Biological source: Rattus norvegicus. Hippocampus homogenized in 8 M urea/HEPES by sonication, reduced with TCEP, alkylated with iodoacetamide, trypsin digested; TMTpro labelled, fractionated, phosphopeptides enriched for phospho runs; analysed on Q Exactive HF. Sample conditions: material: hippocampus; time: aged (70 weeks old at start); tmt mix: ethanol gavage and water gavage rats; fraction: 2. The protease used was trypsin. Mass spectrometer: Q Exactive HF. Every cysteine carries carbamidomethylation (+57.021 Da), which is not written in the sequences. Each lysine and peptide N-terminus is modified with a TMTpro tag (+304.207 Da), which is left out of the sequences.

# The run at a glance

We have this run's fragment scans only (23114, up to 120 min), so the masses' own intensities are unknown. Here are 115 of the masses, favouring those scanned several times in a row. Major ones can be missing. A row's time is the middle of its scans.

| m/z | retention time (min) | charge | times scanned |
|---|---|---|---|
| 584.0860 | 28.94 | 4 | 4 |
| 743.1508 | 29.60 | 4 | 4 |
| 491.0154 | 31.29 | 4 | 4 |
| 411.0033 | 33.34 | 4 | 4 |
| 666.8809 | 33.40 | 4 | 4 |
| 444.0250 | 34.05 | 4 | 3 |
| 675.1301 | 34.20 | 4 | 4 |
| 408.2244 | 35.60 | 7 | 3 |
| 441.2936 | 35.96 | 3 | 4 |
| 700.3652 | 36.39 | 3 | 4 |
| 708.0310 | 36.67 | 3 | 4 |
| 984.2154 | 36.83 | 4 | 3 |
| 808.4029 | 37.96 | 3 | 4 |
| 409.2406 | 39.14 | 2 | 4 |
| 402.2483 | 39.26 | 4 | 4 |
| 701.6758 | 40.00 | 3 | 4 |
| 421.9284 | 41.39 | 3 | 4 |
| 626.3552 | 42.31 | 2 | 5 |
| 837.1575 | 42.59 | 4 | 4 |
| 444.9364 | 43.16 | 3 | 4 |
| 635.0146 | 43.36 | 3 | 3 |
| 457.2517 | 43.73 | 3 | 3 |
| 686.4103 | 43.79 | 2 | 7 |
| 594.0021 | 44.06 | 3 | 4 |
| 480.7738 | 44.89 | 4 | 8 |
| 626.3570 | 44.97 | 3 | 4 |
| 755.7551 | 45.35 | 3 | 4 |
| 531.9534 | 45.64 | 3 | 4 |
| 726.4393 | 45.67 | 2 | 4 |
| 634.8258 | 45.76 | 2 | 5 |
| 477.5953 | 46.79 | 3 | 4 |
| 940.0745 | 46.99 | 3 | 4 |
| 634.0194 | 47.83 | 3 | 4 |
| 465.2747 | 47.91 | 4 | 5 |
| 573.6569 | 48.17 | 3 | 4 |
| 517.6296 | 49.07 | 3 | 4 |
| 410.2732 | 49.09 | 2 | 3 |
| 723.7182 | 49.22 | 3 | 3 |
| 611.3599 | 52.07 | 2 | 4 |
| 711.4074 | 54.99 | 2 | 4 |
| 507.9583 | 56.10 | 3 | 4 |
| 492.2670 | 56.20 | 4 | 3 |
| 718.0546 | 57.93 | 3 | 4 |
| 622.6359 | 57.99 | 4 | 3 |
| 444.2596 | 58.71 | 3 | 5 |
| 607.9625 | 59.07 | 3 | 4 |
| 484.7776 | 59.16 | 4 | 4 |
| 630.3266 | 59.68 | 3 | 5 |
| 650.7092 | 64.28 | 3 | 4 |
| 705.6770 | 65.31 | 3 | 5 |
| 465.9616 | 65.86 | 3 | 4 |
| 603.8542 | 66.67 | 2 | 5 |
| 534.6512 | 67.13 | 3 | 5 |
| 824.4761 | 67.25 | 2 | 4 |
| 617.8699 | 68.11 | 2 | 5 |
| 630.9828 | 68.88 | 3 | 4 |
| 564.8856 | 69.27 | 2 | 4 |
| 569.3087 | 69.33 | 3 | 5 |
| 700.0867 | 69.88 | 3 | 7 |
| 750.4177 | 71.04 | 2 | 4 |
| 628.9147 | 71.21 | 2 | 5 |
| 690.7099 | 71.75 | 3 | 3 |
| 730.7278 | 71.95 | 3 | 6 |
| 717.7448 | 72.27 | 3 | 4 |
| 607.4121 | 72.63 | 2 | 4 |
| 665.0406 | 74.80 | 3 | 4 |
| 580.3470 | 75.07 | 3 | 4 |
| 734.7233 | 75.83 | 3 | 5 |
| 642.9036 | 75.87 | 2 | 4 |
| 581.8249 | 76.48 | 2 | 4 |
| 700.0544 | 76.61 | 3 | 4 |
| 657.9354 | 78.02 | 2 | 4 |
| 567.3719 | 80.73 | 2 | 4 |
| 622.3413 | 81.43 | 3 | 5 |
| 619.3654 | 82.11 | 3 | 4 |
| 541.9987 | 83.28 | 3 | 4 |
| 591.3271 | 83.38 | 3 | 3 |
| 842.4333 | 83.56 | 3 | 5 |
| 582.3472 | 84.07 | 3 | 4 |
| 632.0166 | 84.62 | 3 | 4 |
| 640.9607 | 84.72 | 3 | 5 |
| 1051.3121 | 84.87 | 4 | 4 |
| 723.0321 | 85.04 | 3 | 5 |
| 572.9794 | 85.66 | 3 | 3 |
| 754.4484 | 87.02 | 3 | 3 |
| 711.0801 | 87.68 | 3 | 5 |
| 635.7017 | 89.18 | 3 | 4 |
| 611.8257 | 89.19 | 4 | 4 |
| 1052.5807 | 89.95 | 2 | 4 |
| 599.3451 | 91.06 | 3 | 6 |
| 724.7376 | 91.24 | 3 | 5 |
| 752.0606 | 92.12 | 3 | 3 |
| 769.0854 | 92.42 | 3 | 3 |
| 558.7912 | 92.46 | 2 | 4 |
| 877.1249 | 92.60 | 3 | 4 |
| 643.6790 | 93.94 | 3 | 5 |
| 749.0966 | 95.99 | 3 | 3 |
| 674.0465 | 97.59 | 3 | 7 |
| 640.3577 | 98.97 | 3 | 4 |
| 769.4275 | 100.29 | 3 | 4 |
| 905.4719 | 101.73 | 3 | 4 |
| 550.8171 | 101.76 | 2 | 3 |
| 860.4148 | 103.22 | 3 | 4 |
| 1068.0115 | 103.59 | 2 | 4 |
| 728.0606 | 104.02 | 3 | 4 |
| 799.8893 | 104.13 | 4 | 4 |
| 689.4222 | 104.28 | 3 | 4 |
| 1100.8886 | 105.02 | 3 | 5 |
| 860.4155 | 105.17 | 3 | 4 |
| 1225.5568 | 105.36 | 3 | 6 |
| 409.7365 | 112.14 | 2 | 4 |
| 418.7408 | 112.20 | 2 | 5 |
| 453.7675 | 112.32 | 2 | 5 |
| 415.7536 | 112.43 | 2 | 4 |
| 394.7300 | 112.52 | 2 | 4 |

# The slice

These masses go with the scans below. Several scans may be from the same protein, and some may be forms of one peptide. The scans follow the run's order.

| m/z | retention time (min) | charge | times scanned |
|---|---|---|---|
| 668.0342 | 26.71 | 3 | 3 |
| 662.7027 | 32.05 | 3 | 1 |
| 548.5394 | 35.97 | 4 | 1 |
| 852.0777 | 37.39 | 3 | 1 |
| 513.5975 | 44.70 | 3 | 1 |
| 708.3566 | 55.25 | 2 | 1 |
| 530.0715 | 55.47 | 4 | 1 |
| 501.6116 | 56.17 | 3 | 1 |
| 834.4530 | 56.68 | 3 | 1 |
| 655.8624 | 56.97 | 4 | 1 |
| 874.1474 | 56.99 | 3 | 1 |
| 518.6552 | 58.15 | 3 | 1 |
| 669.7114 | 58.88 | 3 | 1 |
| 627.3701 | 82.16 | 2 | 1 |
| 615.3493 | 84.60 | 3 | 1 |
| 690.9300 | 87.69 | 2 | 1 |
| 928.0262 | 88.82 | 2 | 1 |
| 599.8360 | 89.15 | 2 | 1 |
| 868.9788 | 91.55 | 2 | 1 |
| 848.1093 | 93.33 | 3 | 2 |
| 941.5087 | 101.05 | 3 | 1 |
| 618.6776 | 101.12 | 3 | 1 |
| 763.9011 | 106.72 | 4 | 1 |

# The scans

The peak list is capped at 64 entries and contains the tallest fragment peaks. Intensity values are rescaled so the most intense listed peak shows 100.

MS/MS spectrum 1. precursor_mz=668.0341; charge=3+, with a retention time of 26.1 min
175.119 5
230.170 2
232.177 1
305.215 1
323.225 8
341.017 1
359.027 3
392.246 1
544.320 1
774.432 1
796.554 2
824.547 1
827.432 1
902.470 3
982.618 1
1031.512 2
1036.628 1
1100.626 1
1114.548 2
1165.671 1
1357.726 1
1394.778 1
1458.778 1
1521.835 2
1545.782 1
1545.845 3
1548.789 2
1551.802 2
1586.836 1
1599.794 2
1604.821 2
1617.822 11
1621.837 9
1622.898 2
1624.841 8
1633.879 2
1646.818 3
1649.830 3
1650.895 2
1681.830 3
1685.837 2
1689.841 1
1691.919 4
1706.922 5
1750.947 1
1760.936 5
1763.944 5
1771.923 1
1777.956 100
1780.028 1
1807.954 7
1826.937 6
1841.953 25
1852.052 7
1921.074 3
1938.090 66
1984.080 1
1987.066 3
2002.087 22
Identified fragments: 175.119: y1, 544.320: y4, 902.470: y7, 1031.512: y8, 392.246: b1, 824.547: b2, 1100.626: b4, 1357.726: b6, 1458.778: b7, 1586.836: b8, 1114.548: y9-CH4SO, 1036.628: b4-CH4SO, 1165.671: b5-CH4SO, 1394.778: b7-CH4SO, 1650.895: b9-CH4SO, 796.554: a2, 2002.087: parent, 305.215: whole tag
Best match: SKM(ox)EEQTQQIR
Confidence in the match: 0.90

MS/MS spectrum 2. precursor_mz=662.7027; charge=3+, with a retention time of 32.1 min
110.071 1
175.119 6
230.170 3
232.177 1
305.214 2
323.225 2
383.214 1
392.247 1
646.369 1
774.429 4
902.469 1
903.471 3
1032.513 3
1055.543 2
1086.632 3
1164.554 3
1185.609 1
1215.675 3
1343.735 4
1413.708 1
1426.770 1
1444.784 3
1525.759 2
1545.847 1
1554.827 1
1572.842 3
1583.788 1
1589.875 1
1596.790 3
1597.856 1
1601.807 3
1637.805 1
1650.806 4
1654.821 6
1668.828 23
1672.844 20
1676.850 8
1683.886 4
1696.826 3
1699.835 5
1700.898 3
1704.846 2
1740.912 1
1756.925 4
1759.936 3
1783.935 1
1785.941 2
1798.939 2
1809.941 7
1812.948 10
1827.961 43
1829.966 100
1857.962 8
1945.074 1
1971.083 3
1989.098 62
Compared with scan 1, the neutral mass is about 15.99 Da lighter. The peaks in common include that scan's b1, y1 and y7.
Identified fragments: 175.119: y1, 902.469: y7, 392.247: b1, 305.214: whole tag
Best match: SKMEEQTQQIR
Confidence in the match: 0.90

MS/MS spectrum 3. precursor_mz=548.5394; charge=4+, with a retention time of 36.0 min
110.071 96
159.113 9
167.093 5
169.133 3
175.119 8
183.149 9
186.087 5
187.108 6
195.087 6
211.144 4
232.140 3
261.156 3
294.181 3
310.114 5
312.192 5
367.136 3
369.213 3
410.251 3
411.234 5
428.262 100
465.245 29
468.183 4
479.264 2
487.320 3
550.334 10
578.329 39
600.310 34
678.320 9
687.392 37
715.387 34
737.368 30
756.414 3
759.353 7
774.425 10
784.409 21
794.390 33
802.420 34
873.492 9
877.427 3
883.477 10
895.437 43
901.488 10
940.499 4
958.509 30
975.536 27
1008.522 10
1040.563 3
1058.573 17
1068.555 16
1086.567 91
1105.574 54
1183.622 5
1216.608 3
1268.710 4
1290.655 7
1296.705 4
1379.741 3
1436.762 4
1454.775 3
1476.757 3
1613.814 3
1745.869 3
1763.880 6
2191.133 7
Identified fragments: 175.119: y1, 232.140: y2, 428.262: y4, 600.310: y6, 737.368: y7, 794.390: y8, 895.437: y9, 1008.522: y10, 1105.574: y11, 1290.655: y13, 1476.757: y15, 1613.814: y16, 465.245: b1, 578.329: b2, 715.387: b3, 802.420: b4, 901.488: b5, 958.509: b6, 1086.567: b7, 1183.622: b8, 1296.705: b9, 1454.775: b11, 1763.880: b14, 410.251: y4-H2O, 411.234: y4-NH3, 877.427: y9-H2O, 1216.608: y12-NH3, 784.409: b4-H2O, 883.477: b5-H2O, 940.499: b6-H2O, 1068.555: b7-H2O, 1379.741: b10-H2O, 1436.762: b11-H2O, 1745.869: b14-H2O, 550.334: a2, 687.392: a3, 774.425: a4, 873.492: a5, 1058.573: a7, 1268.710: a9, 2191.133: parent, 159.113: int. SV-CO, 167.093: int. GH-CO, 183.149: int. PL-CO, 186.087: int. GQ, 187.108: int. SV, 195.087: int. GH, 211.144: int. PL, 294.181: int. PLT-H2O, 310.114: int. HGD, 312.192: int. PLT, 367.136: int. GHGD, 369.213: int. PLTG, 110.071: imm. H
Best match: CLHSVGQPLTGHGDPVGR
Confidence in the match: 0.99

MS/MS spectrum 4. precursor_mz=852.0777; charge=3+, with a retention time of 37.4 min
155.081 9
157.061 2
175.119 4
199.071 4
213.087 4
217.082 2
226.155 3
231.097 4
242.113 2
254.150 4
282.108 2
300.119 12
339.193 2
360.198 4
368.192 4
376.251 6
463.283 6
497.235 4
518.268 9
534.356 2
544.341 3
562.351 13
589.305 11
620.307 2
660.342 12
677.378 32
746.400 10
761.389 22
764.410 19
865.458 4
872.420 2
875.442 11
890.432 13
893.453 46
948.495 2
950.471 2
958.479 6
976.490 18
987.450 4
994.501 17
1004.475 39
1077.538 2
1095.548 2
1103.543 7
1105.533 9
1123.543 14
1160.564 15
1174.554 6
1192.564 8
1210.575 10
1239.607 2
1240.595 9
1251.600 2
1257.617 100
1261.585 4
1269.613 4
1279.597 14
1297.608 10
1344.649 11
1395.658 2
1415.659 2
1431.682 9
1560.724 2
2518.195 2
Identified fragments: 175.119: y1, 360.198: y3, 518.268: y5, 589.305: y6, 660.342: y7, 761.389: y8, 890.432: y9, 1004.475: y10, 1103.543: y11, 1160.564: y12, 1257.617: y13, 1344.649: y14, 1431.682: y15, 1560.724: y16, 376.251: b1, 463.283: b2, 562.351: b3, 677.378: b4, 764.410: b5, 893.453: b6, 994.501: b7, 1123.543: b8, 1210.575: b9, 1297.608: b10, 872.420: y9-H2O, 987.450: y10-NH3, 1239.607: y13-H2O, 1240.595: y13-NH3, 620.307: y13-H2O^2+, 544.341: b3-H2O, 746.400: b5-H2O, 875.442: b6-H2O, 976.490: b7-H2O, 1105.533: b8-H2O, 1192.564: b9-H2O, 1279.597: b10-H2O, 534.356: a3, 865.458: a6, 1095.548: a8, 1269.613: a10, 155.081: int. PG, 199.071: int. SE-H2O, 213.087: int. ET-H2O, 217.082: int. SE, 231.097: int. ET, 242.113: int. SPG, 254.150: int. PGV, 368.192: int. PGVN, 497.235: int. PGVNE
Best match: ASVDSETESSPGVNETAAASGQR
Confidence in the match: 0.99

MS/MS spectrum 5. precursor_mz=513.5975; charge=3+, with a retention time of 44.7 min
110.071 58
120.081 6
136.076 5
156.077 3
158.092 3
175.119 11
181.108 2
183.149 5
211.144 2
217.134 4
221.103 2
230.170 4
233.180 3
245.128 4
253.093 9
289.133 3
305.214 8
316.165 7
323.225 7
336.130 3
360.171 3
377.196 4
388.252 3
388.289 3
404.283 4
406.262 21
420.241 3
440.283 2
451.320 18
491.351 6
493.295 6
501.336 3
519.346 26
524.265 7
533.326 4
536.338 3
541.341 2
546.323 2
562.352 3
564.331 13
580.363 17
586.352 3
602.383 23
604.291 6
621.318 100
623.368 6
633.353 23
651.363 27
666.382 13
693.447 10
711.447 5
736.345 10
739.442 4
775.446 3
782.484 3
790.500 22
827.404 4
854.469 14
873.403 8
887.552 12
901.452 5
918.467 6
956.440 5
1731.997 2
Identified fragments: 175.119: y1, 377.196: y3, 524.265: y4, 621.318: y5, 736.345: y6, 873.403: y7, 406.262: b1, 519.346: b2, 666.382: b3, 918.467: b5, 158.092: y1-NH3, 289.133: y2-NH3, 360.171: y3-NH3, 604.291: y5-NH3, 956.440: y8-CH4SO, 501.336: b2-H2O, 602.383: b3-CH4SO, 739.442: b4-CH4SO, 854.469: b5-CH4SO, 491.351: a2, 217.134: int. PF-CO, 245.128: int. PF, 253.093: int. HD, 316.165: int. PFA, 110.071: imm. H, 120.081: imm. F, 305.214: whole tag
Best match: TIM(ox)HDPFAMR
Confidence in the match: 0.99

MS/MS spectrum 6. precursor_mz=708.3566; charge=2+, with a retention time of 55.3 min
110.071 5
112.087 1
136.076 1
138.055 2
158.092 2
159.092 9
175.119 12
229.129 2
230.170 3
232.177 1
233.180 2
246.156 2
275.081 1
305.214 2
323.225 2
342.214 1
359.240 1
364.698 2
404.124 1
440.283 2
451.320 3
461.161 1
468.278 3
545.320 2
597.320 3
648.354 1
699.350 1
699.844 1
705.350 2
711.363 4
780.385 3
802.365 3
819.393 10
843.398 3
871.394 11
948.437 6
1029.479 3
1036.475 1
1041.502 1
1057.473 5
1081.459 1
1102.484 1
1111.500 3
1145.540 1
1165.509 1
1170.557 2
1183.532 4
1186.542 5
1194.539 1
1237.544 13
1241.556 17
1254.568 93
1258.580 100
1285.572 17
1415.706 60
Identified fragments: 175.119: y1, 246.156: y2, 359.240: y3, 545.320: y4, 705.350: y5, 819.393: y6, 948.437: y7, 468.278: b1, 597.320: b2, 711.363: b3, 871.394: b4, 1057.473: b5, 1170.557: b6, 158.092: y1-NH3, 229.129: y2-NH3, 342.214: y3-NH3, 802.365: y6-NH3, 440.283: a1, 843.398: a4, 1029.479: a5, 699.350: parent-H2O^2+, 699.844: parent-NH3^2+, 1415.706: parent, 112.087: imm. R-NH3, 136.076: imm. Y, 159.092: imm. W, 305.214: whole tag
Best match: YENCWLAR
Confidence in the match: 0.99

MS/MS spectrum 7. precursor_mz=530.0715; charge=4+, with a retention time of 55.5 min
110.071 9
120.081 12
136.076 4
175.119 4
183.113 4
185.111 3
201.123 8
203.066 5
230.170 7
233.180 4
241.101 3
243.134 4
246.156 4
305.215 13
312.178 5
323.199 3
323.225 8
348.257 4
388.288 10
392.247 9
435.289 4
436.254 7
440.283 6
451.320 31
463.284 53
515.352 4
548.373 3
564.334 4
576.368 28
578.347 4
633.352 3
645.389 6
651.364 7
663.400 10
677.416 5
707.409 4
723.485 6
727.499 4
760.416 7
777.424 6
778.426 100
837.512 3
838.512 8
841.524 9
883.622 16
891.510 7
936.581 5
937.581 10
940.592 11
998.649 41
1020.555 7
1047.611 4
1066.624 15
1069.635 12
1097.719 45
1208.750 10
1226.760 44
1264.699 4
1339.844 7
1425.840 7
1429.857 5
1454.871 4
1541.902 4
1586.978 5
Identified fragments: 451.320: y1, 883.622: y2, 998.649: y3, 1097.719: y4, 1226.760: y5, 1339.844: y6, 1454.871: y7, 1541.902: y8, 392.247: b1, 463.284: b2, 576.368: b3, 663.400: b4, 778.426: b5, 891.510: b6, 1020.555: b7, 1208.750: y5-H2O, 645.389: b4-H2O, 760.416: b5-H2O, 435.289: a2, 548.373: a3, 183.113: int. IS-H2O, 201.123: int. IS, 203.066: int. SD, 243.134: int. IE, 305.215: whole tag
Best match: SAISDIEVDKK
Confidence in the match: 0.99

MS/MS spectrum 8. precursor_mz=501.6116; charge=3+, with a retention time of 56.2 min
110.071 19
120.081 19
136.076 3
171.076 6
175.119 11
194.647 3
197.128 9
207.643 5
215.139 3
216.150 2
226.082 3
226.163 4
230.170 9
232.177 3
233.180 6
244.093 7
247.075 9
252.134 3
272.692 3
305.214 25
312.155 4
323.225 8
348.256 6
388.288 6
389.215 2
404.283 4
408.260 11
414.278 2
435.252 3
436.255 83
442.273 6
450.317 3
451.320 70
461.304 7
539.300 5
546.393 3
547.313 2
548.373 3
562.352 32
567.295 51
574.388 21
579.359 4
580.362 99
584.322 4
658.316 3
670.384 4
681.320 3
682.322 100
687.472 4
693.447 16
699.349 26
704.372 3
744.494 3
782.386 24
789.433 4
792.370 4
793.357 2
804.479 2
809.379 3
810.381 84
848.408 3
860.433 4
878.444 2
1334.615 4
Identified fragments: 451.320: y1, 226.163: y1^2+, 580.362: y2, 693.447: y3, 436.255: b1, 567.295: b2, 682.322: b3, 810.381: b4, 562.352: y2-H2O, 804.479: y4-NH3, 792.370: b4-H2O, 793.357: b4-NH3, 408.260: a1, 539.300: a2, 782.386: a4, 244.093: int. DQ, 247.075: int. MD, 305.214: whole tag
Best match: MMDQIEK
Confidence in the match: 0.99

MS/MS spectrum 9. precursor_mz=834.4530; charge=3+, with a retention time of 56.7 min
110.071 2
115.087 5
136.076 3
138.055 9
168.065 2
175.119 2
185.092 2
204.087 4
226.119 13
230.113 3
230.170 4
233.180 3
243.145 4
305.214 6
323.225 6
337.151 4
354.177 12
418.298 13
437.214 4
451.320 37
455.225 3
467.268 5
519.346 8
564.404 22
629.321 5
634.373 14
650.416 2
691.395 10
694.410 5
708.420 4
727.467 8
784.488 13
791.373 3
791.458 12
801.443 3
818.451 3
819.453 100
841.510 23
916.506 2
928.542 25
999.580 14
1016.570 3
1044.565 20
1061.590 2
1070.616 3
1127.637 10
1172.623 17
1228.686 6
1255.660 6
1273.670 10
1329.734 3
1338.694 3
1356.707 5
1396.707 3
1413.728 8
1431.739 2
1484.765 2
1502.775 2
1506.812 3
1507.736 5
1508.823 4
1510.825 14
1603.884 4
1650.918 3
Identified fragments: 451.320: y1, 564.404: y2, 727.467: y3, 784.488: y4, 841.510: y5, 928.542: y6, 999.580: y7, 1070.616: y8, 1127.637: y9, 1228.686: y10, 1329.734: y11, 418.298: b1, 519.346: b2, 634.373: b3, 691.395: b4, 819.453: b5, 916.506: b6, 1044.565: b7, 1172.623: b8, 1273.670: b9, 1431.739: b11, 1502.775: b12, 801.443: b5-H2O, 1255.660: b9-H2O, 1356.707: b10-H2O, 1413.728: b11-H2O, 1484.765: b12-H2O, 791.458: a5, 1016.570: a7, 226.119: int. QP, 230.113: int. QT, 354.177: int. QPQ, 455.225: int. PQQT, 136.076: imm. Y, 305.214: whole tag
Best match: ITN(deam)GQPQQTTGAASGGYIK
Confidence in the match: 0.99

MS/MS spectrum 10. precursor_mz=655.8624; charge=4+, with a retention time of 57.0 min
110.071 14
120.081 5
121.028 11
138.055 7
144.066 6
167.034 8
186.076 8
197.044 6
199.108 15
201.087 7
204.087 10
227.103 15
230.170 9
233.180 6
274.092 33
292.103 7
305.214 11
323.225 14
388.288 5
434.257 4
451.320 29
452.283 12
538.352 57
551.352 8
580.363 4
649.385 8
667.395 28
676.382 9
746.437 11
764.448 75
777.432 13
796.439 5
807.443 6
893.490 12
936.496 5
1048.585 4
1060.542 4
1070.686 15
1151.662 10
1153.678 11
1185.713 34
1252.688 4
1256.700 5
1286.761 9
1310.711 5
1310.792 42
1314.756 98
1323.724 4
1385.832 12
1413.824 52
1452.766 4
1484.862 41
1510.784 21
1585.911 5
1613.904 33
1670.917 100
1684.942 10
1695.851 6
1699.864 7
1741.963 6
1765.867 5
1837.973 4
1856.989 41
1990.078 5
Identified fragments: 451.320: y1, 538.352: y2, 667.395: y3, 764.448: y4, 936.496: y6, 452.283: b1, 551.352: b2, 1070.686: b4, 1185.713: b5, 1314.756: b6, 1413.824: b7, 1484.862: b8, 1613.904: b9, 1684.942: b10, 1741.963: b11, 1856.989: b12, 649.385: y3-H2O, 746.437: y4-H2O, 1286.761: a6, 1385.832: a7, 1585.911: a9, 1310.711: parent^2+, 199.108: int. PE-CO, 201.087: int. AE, 227.103: int. PE, 120.081: imm. F, 305.214: whole tag
Best match: FVSKDEVAEAGDPESK
Confidence in the match: 0.99

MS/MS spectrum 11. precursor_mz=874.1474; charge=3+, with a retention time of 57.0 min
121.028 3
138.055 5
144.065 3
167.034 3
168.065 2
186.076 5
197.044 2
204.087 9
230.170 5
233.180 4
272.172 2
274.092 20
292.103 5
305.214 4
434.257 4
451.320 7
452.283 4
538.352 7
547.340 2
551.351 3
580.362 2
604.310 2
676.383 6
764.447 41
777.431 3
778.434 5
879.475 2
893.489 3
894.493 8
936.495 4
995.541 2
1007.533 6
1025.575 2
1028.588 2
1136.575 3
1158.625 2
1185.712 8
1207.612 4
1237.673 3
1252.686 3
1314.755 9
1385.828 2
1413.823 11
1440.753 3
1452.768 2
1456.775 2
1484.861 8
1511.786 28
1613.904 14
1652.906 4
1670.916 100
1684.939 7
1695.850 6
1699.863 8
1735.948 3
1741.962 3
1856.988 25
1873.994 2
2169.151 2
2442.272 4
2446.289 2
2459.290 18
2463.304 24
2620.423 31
The same neutral mass as scan 10, in a different charge state and at about the same time. Recurring here: scan 10's b9, b10, b11, b12, y1, y2, y4 and y6.
Identified fragments: 451.320: y1, 538.352: y2, 764.447: y4, 879.475: y5, 936.495: y6, 1007.533: y7, 1136.575: y8, 1207.612: y9, 604.310: y9^2+, 2169.151: y15, 452.283: b1, 551.351: b2, 1185.712: b5, 1314.755: b6, 1413.823: b7, 1484.861: b8, 1613.904: b9, 1684.939: b10, 1741.962: b11, 1856.988: b12, 1385.828: a7, 2620.423: parent, 305.214: whole tag
Best match: FVSKDEVAEAGDPESK
Confidence in the match: 0.99

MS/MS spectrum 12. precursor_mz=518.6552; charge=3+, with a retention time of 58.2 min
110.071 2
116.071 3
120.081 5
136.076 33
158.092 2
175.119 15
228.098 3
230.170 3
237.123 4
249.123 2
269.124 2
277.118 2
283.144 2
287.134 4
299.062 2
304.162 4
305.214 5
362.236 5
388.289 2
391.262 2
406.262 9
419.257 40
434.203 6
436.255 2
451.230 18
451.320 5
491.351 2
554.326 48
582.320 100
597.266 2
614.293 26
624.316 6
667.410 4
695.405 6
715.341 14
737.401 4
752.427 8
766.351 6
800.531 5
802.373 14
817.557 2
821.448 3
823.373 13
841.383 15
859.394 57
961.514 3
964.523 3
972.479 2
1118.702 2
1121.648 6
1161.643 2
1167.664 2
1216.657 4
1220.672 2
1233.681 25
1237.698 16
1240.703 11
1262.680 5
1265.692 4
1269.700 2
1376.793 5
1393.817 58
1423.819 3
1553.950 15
Identified fragments: 451.320: y1, 817.557: y4, 1118.702: y7, 436.255: b1, 624.316: b3, 737.401: b4, 800.531: y4-NH3, 1553.950: parent, 305.214: whole tag
Best match: MMGIPIRK
Confidence in the match: 0.90
Another precursor seems to contribute: GGYIGSTYFER [z=3] - 175.119: y1, 304.162: y2, 419.257: b2, 451.230: y3, 582.320: b3, 614.293: y4, 695.405: b4, 715.341: y5, 752.427: b5, 802.373: y6, 859.394: y7, 972.479: y8

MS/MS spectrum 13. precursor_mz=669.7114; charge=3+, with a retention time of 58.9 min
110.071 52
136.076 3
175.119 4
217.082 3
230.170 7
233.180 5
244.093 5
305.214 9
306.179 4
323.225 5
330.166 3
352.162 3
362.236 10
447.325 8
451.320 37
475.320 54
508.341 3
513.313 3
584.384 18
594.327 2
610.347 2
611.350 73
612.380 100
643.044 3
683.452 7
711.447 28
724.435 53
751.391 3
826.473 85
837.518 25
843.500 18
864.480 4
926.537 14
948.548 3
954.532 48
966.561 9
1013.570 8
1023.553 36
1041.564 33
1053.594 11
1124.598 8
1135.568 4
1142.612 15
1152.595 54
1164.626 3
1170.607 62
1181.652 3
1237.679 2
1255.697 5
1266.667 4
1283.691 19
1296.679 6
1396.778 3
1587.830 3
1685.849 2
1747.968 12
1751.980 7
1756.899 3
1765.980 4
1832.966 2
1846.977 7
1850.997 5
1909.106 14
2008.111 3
Identified fragments: 451.320: y1, 611.350: y2, 306.179: y2^2+, 724.435: y3, 837.518: y4, 966.561: y5, 1053.594: y6, 1181.652: y7, 1296.679: y8, 362.236: b1, 475.320: b2, 612.380: b3, 711.447: b4, 826.473: b5, 954.532: b6, 1041.564: b7, 1170.607: b8, 1283.691: b9, 1396.778: b10, 594.327: y2-NH3, 948.548: y5-H2O, 1164.626: y7-NH3, 1023.553: b7-H2O, 1152.595: b8-H2O, 1266.667: b9-NH3, 447.325: a2, 584.384: a3, 683.452: a4, 926.537: a6, 1013.570: a7, 1142.612: a8, 1255.697: a9, 217.082: int. SE, 244.093: int. DQ, 330.166: int. SEL, 352.162: int. HVD, 110.071: imm. H, 305.214: whole tag
Best match: GIHVDQSELLCK
Confidence in the match: 0.99

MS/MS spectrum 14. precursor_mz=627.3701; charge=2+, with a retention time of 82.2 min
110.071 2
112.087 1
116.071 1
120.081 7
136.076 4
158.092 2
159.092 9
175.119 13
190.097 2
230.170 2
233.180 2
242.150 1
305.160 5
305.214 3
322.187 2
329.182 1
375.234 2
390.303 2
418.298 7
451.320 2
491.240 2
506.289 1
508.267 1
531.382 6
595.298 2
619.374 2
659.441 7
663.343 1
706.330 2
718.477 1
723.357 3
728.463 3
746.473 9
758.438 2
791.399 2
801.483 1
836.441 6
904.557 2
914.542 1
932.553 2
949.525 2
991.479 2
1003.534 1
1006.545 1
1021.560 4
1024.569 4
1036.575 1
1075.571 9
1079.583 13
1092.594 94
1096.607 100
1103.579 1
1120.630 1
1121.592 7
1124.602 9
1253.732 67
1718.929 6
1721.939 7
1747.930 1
Identified fragments: 175.119: y1, 322.187: y2, 508.267: y3, 595.298: y4, 723.357: y5, 836.441: y6, 418.298: b1, 531.382: b2, 659.441: b3, 746.473: b4, 932.553: b5, 158.092: y1-NH3, 305.160: y2-NH3, 491.240: y3-NH3, 706.330: y5-NH3, 728.463: b4-H2O, 914.542: b5-H2O, 390.303: a1, 718.477: a4, 904.557: a5, 1253.732: parent, 329.182: int. IQS, 112.087: imm. R-NH3, 120.081: imm. F, 159.092: imm. W, 305.214: whole tag
Best match: LIQSWFR
Confidence in the match: 0.65
Next best: LLQSWFR - 0.35
The I/L forms fit the peaks equally well.

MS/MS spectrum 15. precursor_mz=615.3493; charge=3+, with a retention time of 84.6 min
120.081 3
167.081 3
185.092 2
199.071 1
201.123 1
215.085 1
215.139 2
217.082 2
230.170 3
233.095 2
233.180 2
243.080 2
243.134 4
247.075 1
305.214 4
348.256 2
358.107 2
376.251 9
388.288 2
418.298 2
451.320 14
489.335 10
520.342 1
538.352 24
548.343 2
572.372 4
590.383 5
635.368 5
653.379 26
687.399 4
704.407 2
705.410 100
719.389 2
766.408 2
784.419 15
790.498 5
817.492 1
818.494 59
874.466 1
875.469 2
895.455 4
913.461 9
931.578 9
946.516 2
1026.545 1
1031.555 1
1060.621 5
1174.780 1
Identified fragments: 451.320: y1, 538.352: y2, 653.379: y3, 784.419: y4, 913.461: y5, 1026.545: y6, 376.251: b1, 489.335: b2, 590.383: b3, 705.410: b4, 818.494: b5, 931.578: b6, 1060.621: b7, 520.342: y2-H2O, 635.368: y3-H2O, 766.408: y4-H2O, 895.455: y5-H2O, 572.372: b3-H2O, 687.399: b4-H2O, 348.256: a1, 790.498: a5, 199.071: int. TD-H2O, 215.139: int. IT, 217.082: int. TD, 243.134: int. IE, 247.075: int. MD, 305.214: whole tag
Best match: AITDIIEMDSK
Confidence in the match: 0.99

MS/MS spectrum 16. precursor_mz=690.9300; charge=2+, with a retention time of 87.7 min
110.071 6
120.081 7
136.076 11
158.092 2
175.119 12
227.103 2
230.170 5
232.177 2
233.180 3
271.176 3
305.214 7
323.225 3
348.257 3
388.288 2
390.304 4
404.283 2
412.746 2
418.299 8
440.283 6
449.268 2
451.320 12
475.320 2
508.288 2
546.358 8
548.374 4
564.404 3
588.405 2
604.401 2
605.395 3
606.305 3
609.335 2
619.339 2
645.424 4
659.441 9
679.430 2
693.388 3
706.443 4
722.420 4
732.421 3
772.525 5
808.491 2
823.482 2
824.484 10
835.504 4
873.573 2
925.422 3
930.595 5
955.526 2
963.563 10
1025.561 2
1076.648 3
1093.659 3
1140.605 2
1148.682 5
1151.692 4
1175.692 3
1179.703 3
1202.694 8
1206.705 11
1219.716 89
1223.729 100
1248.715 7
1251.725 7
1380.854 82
Identified fragments: 175.119: y1, 508.288: y4, 609.335: y5, 722.420: y6, 835.504: y7, 963.563: y8, 418.299: b1, 546.358: b2, 659.441: b3, 772.525: b4, 873.573: b5, 930.595: b6, 1093.659: b7, 158.092: y1-NH3, 271.176: y2-NH3, 390.304: a1, 1380.854: parent, 136.076: imm. Y, 305.214: whole tag
Best match: LQILTGYLR
Confidence in the match: 0.99

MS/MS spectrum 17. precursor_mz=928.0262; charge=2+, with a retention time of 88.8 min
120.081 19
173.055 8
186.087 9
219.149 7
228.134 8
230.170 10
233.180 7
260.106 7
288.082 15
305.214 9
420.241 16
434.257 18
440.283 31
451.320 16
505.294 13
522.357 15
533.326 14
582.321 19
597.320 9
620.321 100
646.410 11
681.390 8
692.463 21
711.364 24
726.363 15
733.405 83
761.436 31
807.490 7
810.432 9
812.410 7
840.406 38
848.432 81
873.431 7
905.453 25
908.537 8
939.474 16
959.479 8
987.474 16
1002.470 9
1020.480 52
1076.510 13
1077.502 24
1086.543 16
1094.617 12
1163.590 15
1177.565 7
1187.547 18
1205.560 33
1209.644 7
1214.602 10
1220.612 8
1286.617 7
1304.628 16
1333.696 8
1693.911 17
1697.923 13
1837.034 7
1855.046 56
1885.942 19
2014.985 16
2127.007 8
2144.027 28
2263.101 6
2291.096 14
Identified fragments: 451.320: y1, 522.357: y2, 692.463: y4, 807.490: y5, 908.537: y6, 1094.617: y7, 1209.644: y8, 420.241: b1, 533.326: b2, 646.410: b3, 761.436: b4, 1163.590: b7, 1220.612: b8, 1333.696: b9, 1855.046: parent, 305.214: whole tag
Best match: DLIDWTDGIAK
Confidence in the match: 0.99

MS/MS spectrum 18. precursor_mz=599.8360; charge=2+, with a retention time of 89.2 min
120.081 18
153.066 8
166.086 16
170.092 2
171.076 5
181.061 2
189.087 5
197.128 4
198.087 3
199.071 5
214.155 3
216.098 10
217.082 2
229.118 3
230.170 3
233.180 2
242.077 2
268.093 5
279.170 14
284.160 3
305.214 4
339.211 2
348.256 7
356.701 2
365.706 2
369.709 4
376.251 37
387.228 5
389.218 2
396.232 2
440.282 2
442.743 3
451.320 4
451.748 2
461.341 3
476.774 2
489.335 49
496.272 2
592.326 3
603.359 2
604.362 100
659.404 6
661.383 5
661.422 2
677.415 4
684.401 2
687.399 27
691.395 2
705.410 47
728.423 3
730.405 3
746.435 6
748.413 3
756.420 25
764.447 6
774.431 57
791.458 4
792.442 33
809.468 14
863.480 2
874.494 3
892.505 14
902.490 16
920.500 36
Identified fragments: 166.086: y1, 279.170: y2, 376.251: b1, 489.335: b2, 604.362: b3, 705.410: b4, 792.442: b5, 920.500: b6, 389.218: y3-H2O, 687.399: b4-H2O, 774.431: b5-H2O, 902.490: b6-H2O, 348.256: a1, 461.341: a2, 677.415: a4, 764.447: a5, 892.505: a6, 171.076: int. TS-H2O, 189.087: int. TS, 198.087: int. SQ-H2O, 199.071: int. DT-H2O, 216.098: int. SQ, 217.082: int. DT, 229.118: int. ID, 120.081: imm. F, 305.214: whole tag
Best match: AIDTSQLF
Confidence in the match: 0.99

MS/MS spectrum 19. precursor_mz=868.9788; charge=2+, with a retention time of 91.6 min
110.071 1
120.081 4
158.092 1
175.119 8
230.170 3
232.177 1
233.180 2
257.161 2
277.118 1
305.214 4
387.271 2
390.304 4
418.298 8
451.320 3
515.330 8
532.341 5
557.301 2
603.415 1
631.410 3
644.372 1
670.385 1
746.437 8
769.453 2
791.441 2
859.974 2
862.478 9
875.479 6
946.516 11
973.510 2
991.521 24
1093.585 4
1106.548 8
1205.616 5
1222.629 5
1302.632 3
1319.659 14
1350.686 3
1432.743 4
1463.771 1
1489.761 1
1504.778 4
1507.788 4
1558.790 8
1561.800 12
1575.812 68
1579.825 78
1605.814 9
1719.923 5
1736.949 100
Identified fragments: 175.119: y1, 387.271: y3, 515.330: y4, 644.372: y5, 791.441: y6, 862.478: y7, 991.521: y8, 1106.548: y9, 1205.616: y10, 1319.659: y11, 418.298: b1, 532.341: b2, 631.410: b3, 746.437: b4, 875.479: b5, 946.516: b6, 1093.585: b7, 1222.629: b8, 1350.686: b9, 1463.771: b10, 158.092: y1-NH3, 257.161: y2-NH3, 973.510: y8-H2O, 1302.632: y11-NH3, 390.304: a1, 603.415: a3, 859.974: parent-H2O^2+, 1736.949: parent, 120.081: imm. F, 305.214: whole tag
Best match: LNVDEAFEQLVR
Confidence in the match: 0.99

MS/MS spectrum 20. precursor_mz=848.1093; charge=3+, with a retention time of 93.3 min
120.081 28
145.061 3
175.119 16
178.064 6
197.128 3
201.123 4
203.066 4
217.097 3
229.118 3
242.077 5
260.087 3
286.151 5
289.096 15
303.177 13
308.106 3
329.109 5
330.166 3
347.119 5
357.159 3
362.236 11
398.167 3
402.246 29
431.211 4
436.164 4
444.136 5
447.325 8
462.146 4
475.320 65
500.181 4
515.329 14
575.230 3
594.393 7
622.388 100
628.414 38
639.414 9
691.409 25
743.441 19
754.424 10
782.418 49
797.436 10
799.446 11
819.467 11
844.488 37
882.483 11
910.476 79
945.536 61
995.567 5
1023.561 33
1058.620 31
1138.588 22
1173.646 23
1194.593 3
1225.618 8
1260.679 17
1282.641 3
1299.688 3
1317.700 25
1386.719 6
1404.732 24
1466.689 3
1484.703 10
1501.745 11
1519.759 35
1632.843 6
Identified fragments: 175.119: y1, 303.177: y2, 402.246: y3, 515.329: y4, 628.414: y5, 743.441: y6, 844.488: y7, 945.536: y8, 1058.620: y9, 1173.646: y10, 1260.679: y11, 1317.700: y12, 1404.732: y13, 1519.759: y14, 1632.843: y15, 362.236: b1, 475.320: b2, 622.388: b3, 782.418: b4, 910.476: b5, 1023.561: b6, 1138.588: b7, 1225.618: b8, 1282.641: b9, 1484.703: b11, 286.151: y2-NH3, 1299.688: y12-H2O, 1386.719: y13-H2O, 1501.745: y14-H2O, 1466.689: b11-H2O, 447.325: a2, 594.393: a3, 754.424: a4, 882.483: a5, 995.567: a6, 145.061: int. SG, 201.123: int. ID-CO, 203.066: int. DS, 229.118: int. ID, 242.077: int. DSG-H2O, 260.087: int. DSG, 289.096: int. CQ, 308.106: int. FC, 330.166: int. DLT, 347.119: int. DSGS, 431.211: int. DLTT, 436.164: int. FCQ, 120.081: imm. F
Best match: GIFCQIDSGSDLTTDLIVQR
Confidence in the match: 0.99

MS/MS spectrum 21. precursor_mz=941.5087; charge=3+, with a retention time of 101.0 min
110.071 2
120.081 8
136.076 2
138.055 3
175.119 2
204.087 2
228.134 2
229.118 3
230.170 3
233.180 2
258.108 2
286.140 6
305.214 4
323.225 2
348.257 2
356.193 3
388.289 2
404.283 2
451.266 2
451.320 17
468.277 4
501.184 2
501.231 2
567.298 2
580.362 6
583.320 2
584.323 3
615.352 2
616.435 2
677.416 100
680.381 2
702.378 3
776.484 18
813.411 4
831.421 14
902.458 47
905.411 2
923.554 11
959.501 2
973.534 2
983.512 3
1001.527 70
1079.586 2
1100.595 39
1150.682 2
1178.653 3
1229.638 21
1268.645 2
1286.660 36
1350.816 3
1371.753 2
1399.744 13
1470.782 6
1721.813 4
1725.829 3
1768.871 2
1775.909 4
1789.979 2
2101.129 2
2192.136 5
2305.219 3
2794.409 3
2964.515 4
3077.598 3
Identified fragments: 451.320: y1, 580.362: y2, 677.416: y3, 776.484: y4, 923.554: y5, 1150.682: y8, 468.277: b1, 615.352: b2, 702.378: b3, 831.421: b4, 902.458: b5, 1001.527: b6, 1100.595: b7, 1229.638: b8, 1286.660: b9, 1399.744: b10, 1470.782: b11, 813.411: b4-H2O, 983.512: b6-H2O, 1268.645: b9-H2O, 1768.871: b15-H2O, 973.534: a6, 1371.753: a10, 228.134: int. GGL, 229.118: int. VE, 286.140: int. VEG, 120.081: imm. F, 136.076: imm. Y, 305.214: whole tag
Best match: YFSEAVVEGLASDGGLFVPEK
Confidence in the match: 0.99

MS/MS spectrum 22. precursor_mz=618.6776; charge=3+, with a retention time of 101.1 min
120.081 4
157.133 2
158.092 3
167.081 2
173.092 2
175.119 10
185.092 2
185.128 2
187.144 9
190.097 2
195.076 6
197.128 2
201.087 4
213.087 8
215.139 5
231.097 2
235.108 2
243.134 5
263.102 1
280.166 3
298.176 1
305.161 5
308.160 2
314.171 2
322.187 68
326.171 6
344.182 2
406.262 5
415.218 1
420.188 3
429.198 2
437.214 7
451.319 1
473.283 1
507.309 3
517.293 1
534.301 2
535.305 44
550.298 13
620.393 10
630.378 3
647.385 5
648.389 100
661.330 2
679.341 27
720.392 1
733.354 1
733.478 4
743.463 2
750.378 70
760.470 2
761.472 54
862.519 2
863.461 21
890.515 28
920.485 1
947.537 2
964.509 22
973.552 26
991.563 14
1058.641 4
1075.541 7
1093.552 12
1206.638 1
Identified fragments: 175.119: y1, 322.187: y2, 437.214: y3, 550.298: y4, 679.341: y5, 750.378: y6, 863.461: y7, 964.509: y8, 1093.552: y9, 1206.638: y10, 406.262: b1, 535.305: b2, 648.389: b3, 761.472: b4, 890.515: b5, 991.563: b6, 158.092: y1-NH3, 305.161: y2-NH3, 420.188: y3-NH3, 661.330: y5-H2O, 733.354: y6-NH3, 1075.541: y9-H2O, 517.293: b2-H2O, 630.378: b3-H2O, 743.463: b4-H2O, 973.552: b6-H2O, 507.309: a2, 620.393: a3, 733.478: a4, 862.519: a5, 157.133: int. LA-CO, 173.092: int. AE-CO, 185.128: int. LA, 187.144: int. TL-CO, 197.128: int. TL-H2O, 201.087: int. AE, 213.087: int. ET-H2O, 215.139: int. TL, 231.097: int. ET, 235.108: int. DF-CO, 243.134: int. EL, 263.102: int. DF, 314.171: int. LAE, 326.171: int. LET-H2O, 344.182: int. LET, 415.218: int. ETLA, 429.198: int. AEID, 120.081: imm. F
Best match: TELLETLAEIDFR
Confidence in the match: 0.99

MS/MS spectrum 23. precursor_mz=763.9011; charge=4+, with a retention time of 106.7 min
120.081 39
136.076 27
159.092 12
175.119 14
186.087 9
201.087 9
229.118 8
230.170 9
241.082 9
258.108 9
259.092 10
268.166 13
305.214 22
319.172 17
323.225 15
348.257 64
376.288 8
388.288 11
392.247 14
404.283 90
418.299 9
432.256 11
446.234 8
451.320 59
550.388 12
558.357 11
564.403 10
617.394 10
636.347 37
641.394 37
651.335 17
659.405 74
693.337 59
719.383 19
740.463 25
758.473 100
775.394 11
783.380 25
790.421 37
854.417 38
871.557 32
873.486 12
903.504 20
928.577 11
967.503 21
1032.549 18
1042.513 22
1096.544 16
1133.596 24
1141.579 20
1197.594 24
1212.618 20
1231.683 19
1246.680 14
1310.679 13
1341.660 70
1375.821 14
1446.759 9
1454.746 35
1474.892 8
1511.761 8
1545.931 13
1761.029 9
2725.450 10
Identified fragments: 175.119: y1, 319.172: y3, 432.256: y4, 636.347: y6, 783.380: y7, 854.417: y8, 967.503: y9, 1096.544: y10, 1197.594: y11, 1310.679: y12, 404.283: b1, 558.357: b3, 659.405: b4, 758.473: b5, 871.557: b6, 928.577: b7, 719.383: y7-CH4SO, 790.421: y8-CH4SO, 903.504: y9-CH4SO, 1032.549: y10-CH4SO, 1133.596: y11-CH4SO, 1246.680: y12-CH4SO, 1446.759: y14-CH4SO, 641.394: b4-H2O, 740.463: b5-H2O, 376.288: a1, 186.087: int. GQ, 201.087: int. EA, 229.118: int. EV, 241.082: int. EE-H2O, 258.108: int. QE, 259.092: int. EE, 120.081: imm. F, 305.214: whole tag
Best match: VPGTVLGQEEVEAELTELAM(ox)GFLGSR
Confidence in the match: 0.99

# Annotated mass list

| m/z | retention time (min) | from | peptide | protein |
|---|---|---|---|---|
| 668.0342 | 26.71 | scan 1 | SKM(ox)EEQTQQIR | Apoe |
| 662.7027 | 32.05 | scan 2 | SKMEEQTQQIR | Apoe |
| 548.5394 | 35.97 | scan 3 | CLHSVGQPLTGHGDPVGR | Pck2 |
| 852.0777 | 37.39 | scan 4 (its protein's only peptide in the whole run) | ASVDSETESSPGVNETAAASGQR | Rnmt (rests on one peptide) |
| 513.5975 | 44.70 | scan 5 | TIM(ox)HDPFAMR | Pck2 |
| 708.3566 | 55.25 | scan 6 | YENCWLAR | Pck2 |
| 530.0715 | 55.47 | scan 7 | SAISDIEVDKK | Vars1 |
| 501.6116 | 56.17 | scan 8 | MMDQIEK | Rabgef1 |
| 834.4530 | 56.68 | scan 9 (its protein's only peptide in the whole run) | ITN(deam)GQPQQTTGAASGGYIK | Snap23 (rests on one peptide) |
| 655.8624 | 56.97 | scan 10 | FVSKDEVAEAGDPESK | Htt |
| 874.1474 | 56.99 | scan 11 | FVSKDEVAEAGDPESK | Htt |
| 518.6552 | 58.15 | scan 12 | MMGIPIRK | Thnsl1 |
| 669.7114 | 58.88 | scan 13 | GIHVDQSELLCK | Rabgef1 |
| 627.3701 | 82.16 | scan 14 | LIQSWFR (I or L uncertain) | Thnsl1 |
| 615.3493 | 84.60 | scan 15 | AITDIIEMDSK | Rabgef1 |
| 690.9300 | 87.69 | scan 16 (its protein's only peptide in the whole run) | LQILTGYLR | Gpatch11 (rests on one peptide) |
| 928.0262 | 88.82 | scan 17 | DLIDWTDGIAK | Rabgef1 |
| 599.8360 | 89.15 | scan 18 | AIDTSQLF | Pck2 |
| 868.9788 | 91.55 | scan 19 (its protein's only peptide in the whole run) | LNVDEAFEQLVR | Rras (rests on one peptide) |
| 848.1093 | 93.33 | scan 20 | GIFCQIDSGSDLTTDLIVQR | Pcyt2 |
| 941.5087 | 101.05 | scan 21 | YFSEAVVEGLASDGGLFVPEK | Thnsl1 |
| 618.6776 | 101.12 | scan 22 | TELLETLAEIDFR | Htt |
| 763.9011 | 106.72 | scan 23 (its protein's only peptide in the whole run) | VPGTVLGQEEVEAELTELAM(ox)GFLGSR | Ppm1f (rests on one peptide) |

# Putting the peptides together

- Scans 3, 5, 6 and 18: 4 peptides of Phosphoenolpyruvate carboxykinase [GTP], mitochondrial (Pck2, F1LQJ7). These scans cover residues 116-123, 237-254, 519-528 and 616-623 of its 667 residues.
- Scans 8, 13, 15 and 17: 4 peptides of RAB guanine nucleotide exchange factor 1 (Rabgef1, A0A8I6ABA8). These scans cover residues 33-44, 231-237, 295-305 and 461-471 of its 515 residues.
- Scans 10, 11 and 22: 2 peptides of Huntingtin (Htt, P51111). These scans cover residues 618-633 and 837-849 of its 3110 residues.
- Scans 12, 14 and 21: 3 peptides of Threonine synthase-like 1 (Thnsl1, E9PTK4). These scans cover residues 250-270, 522-529 and 737-743 of its 745 residues.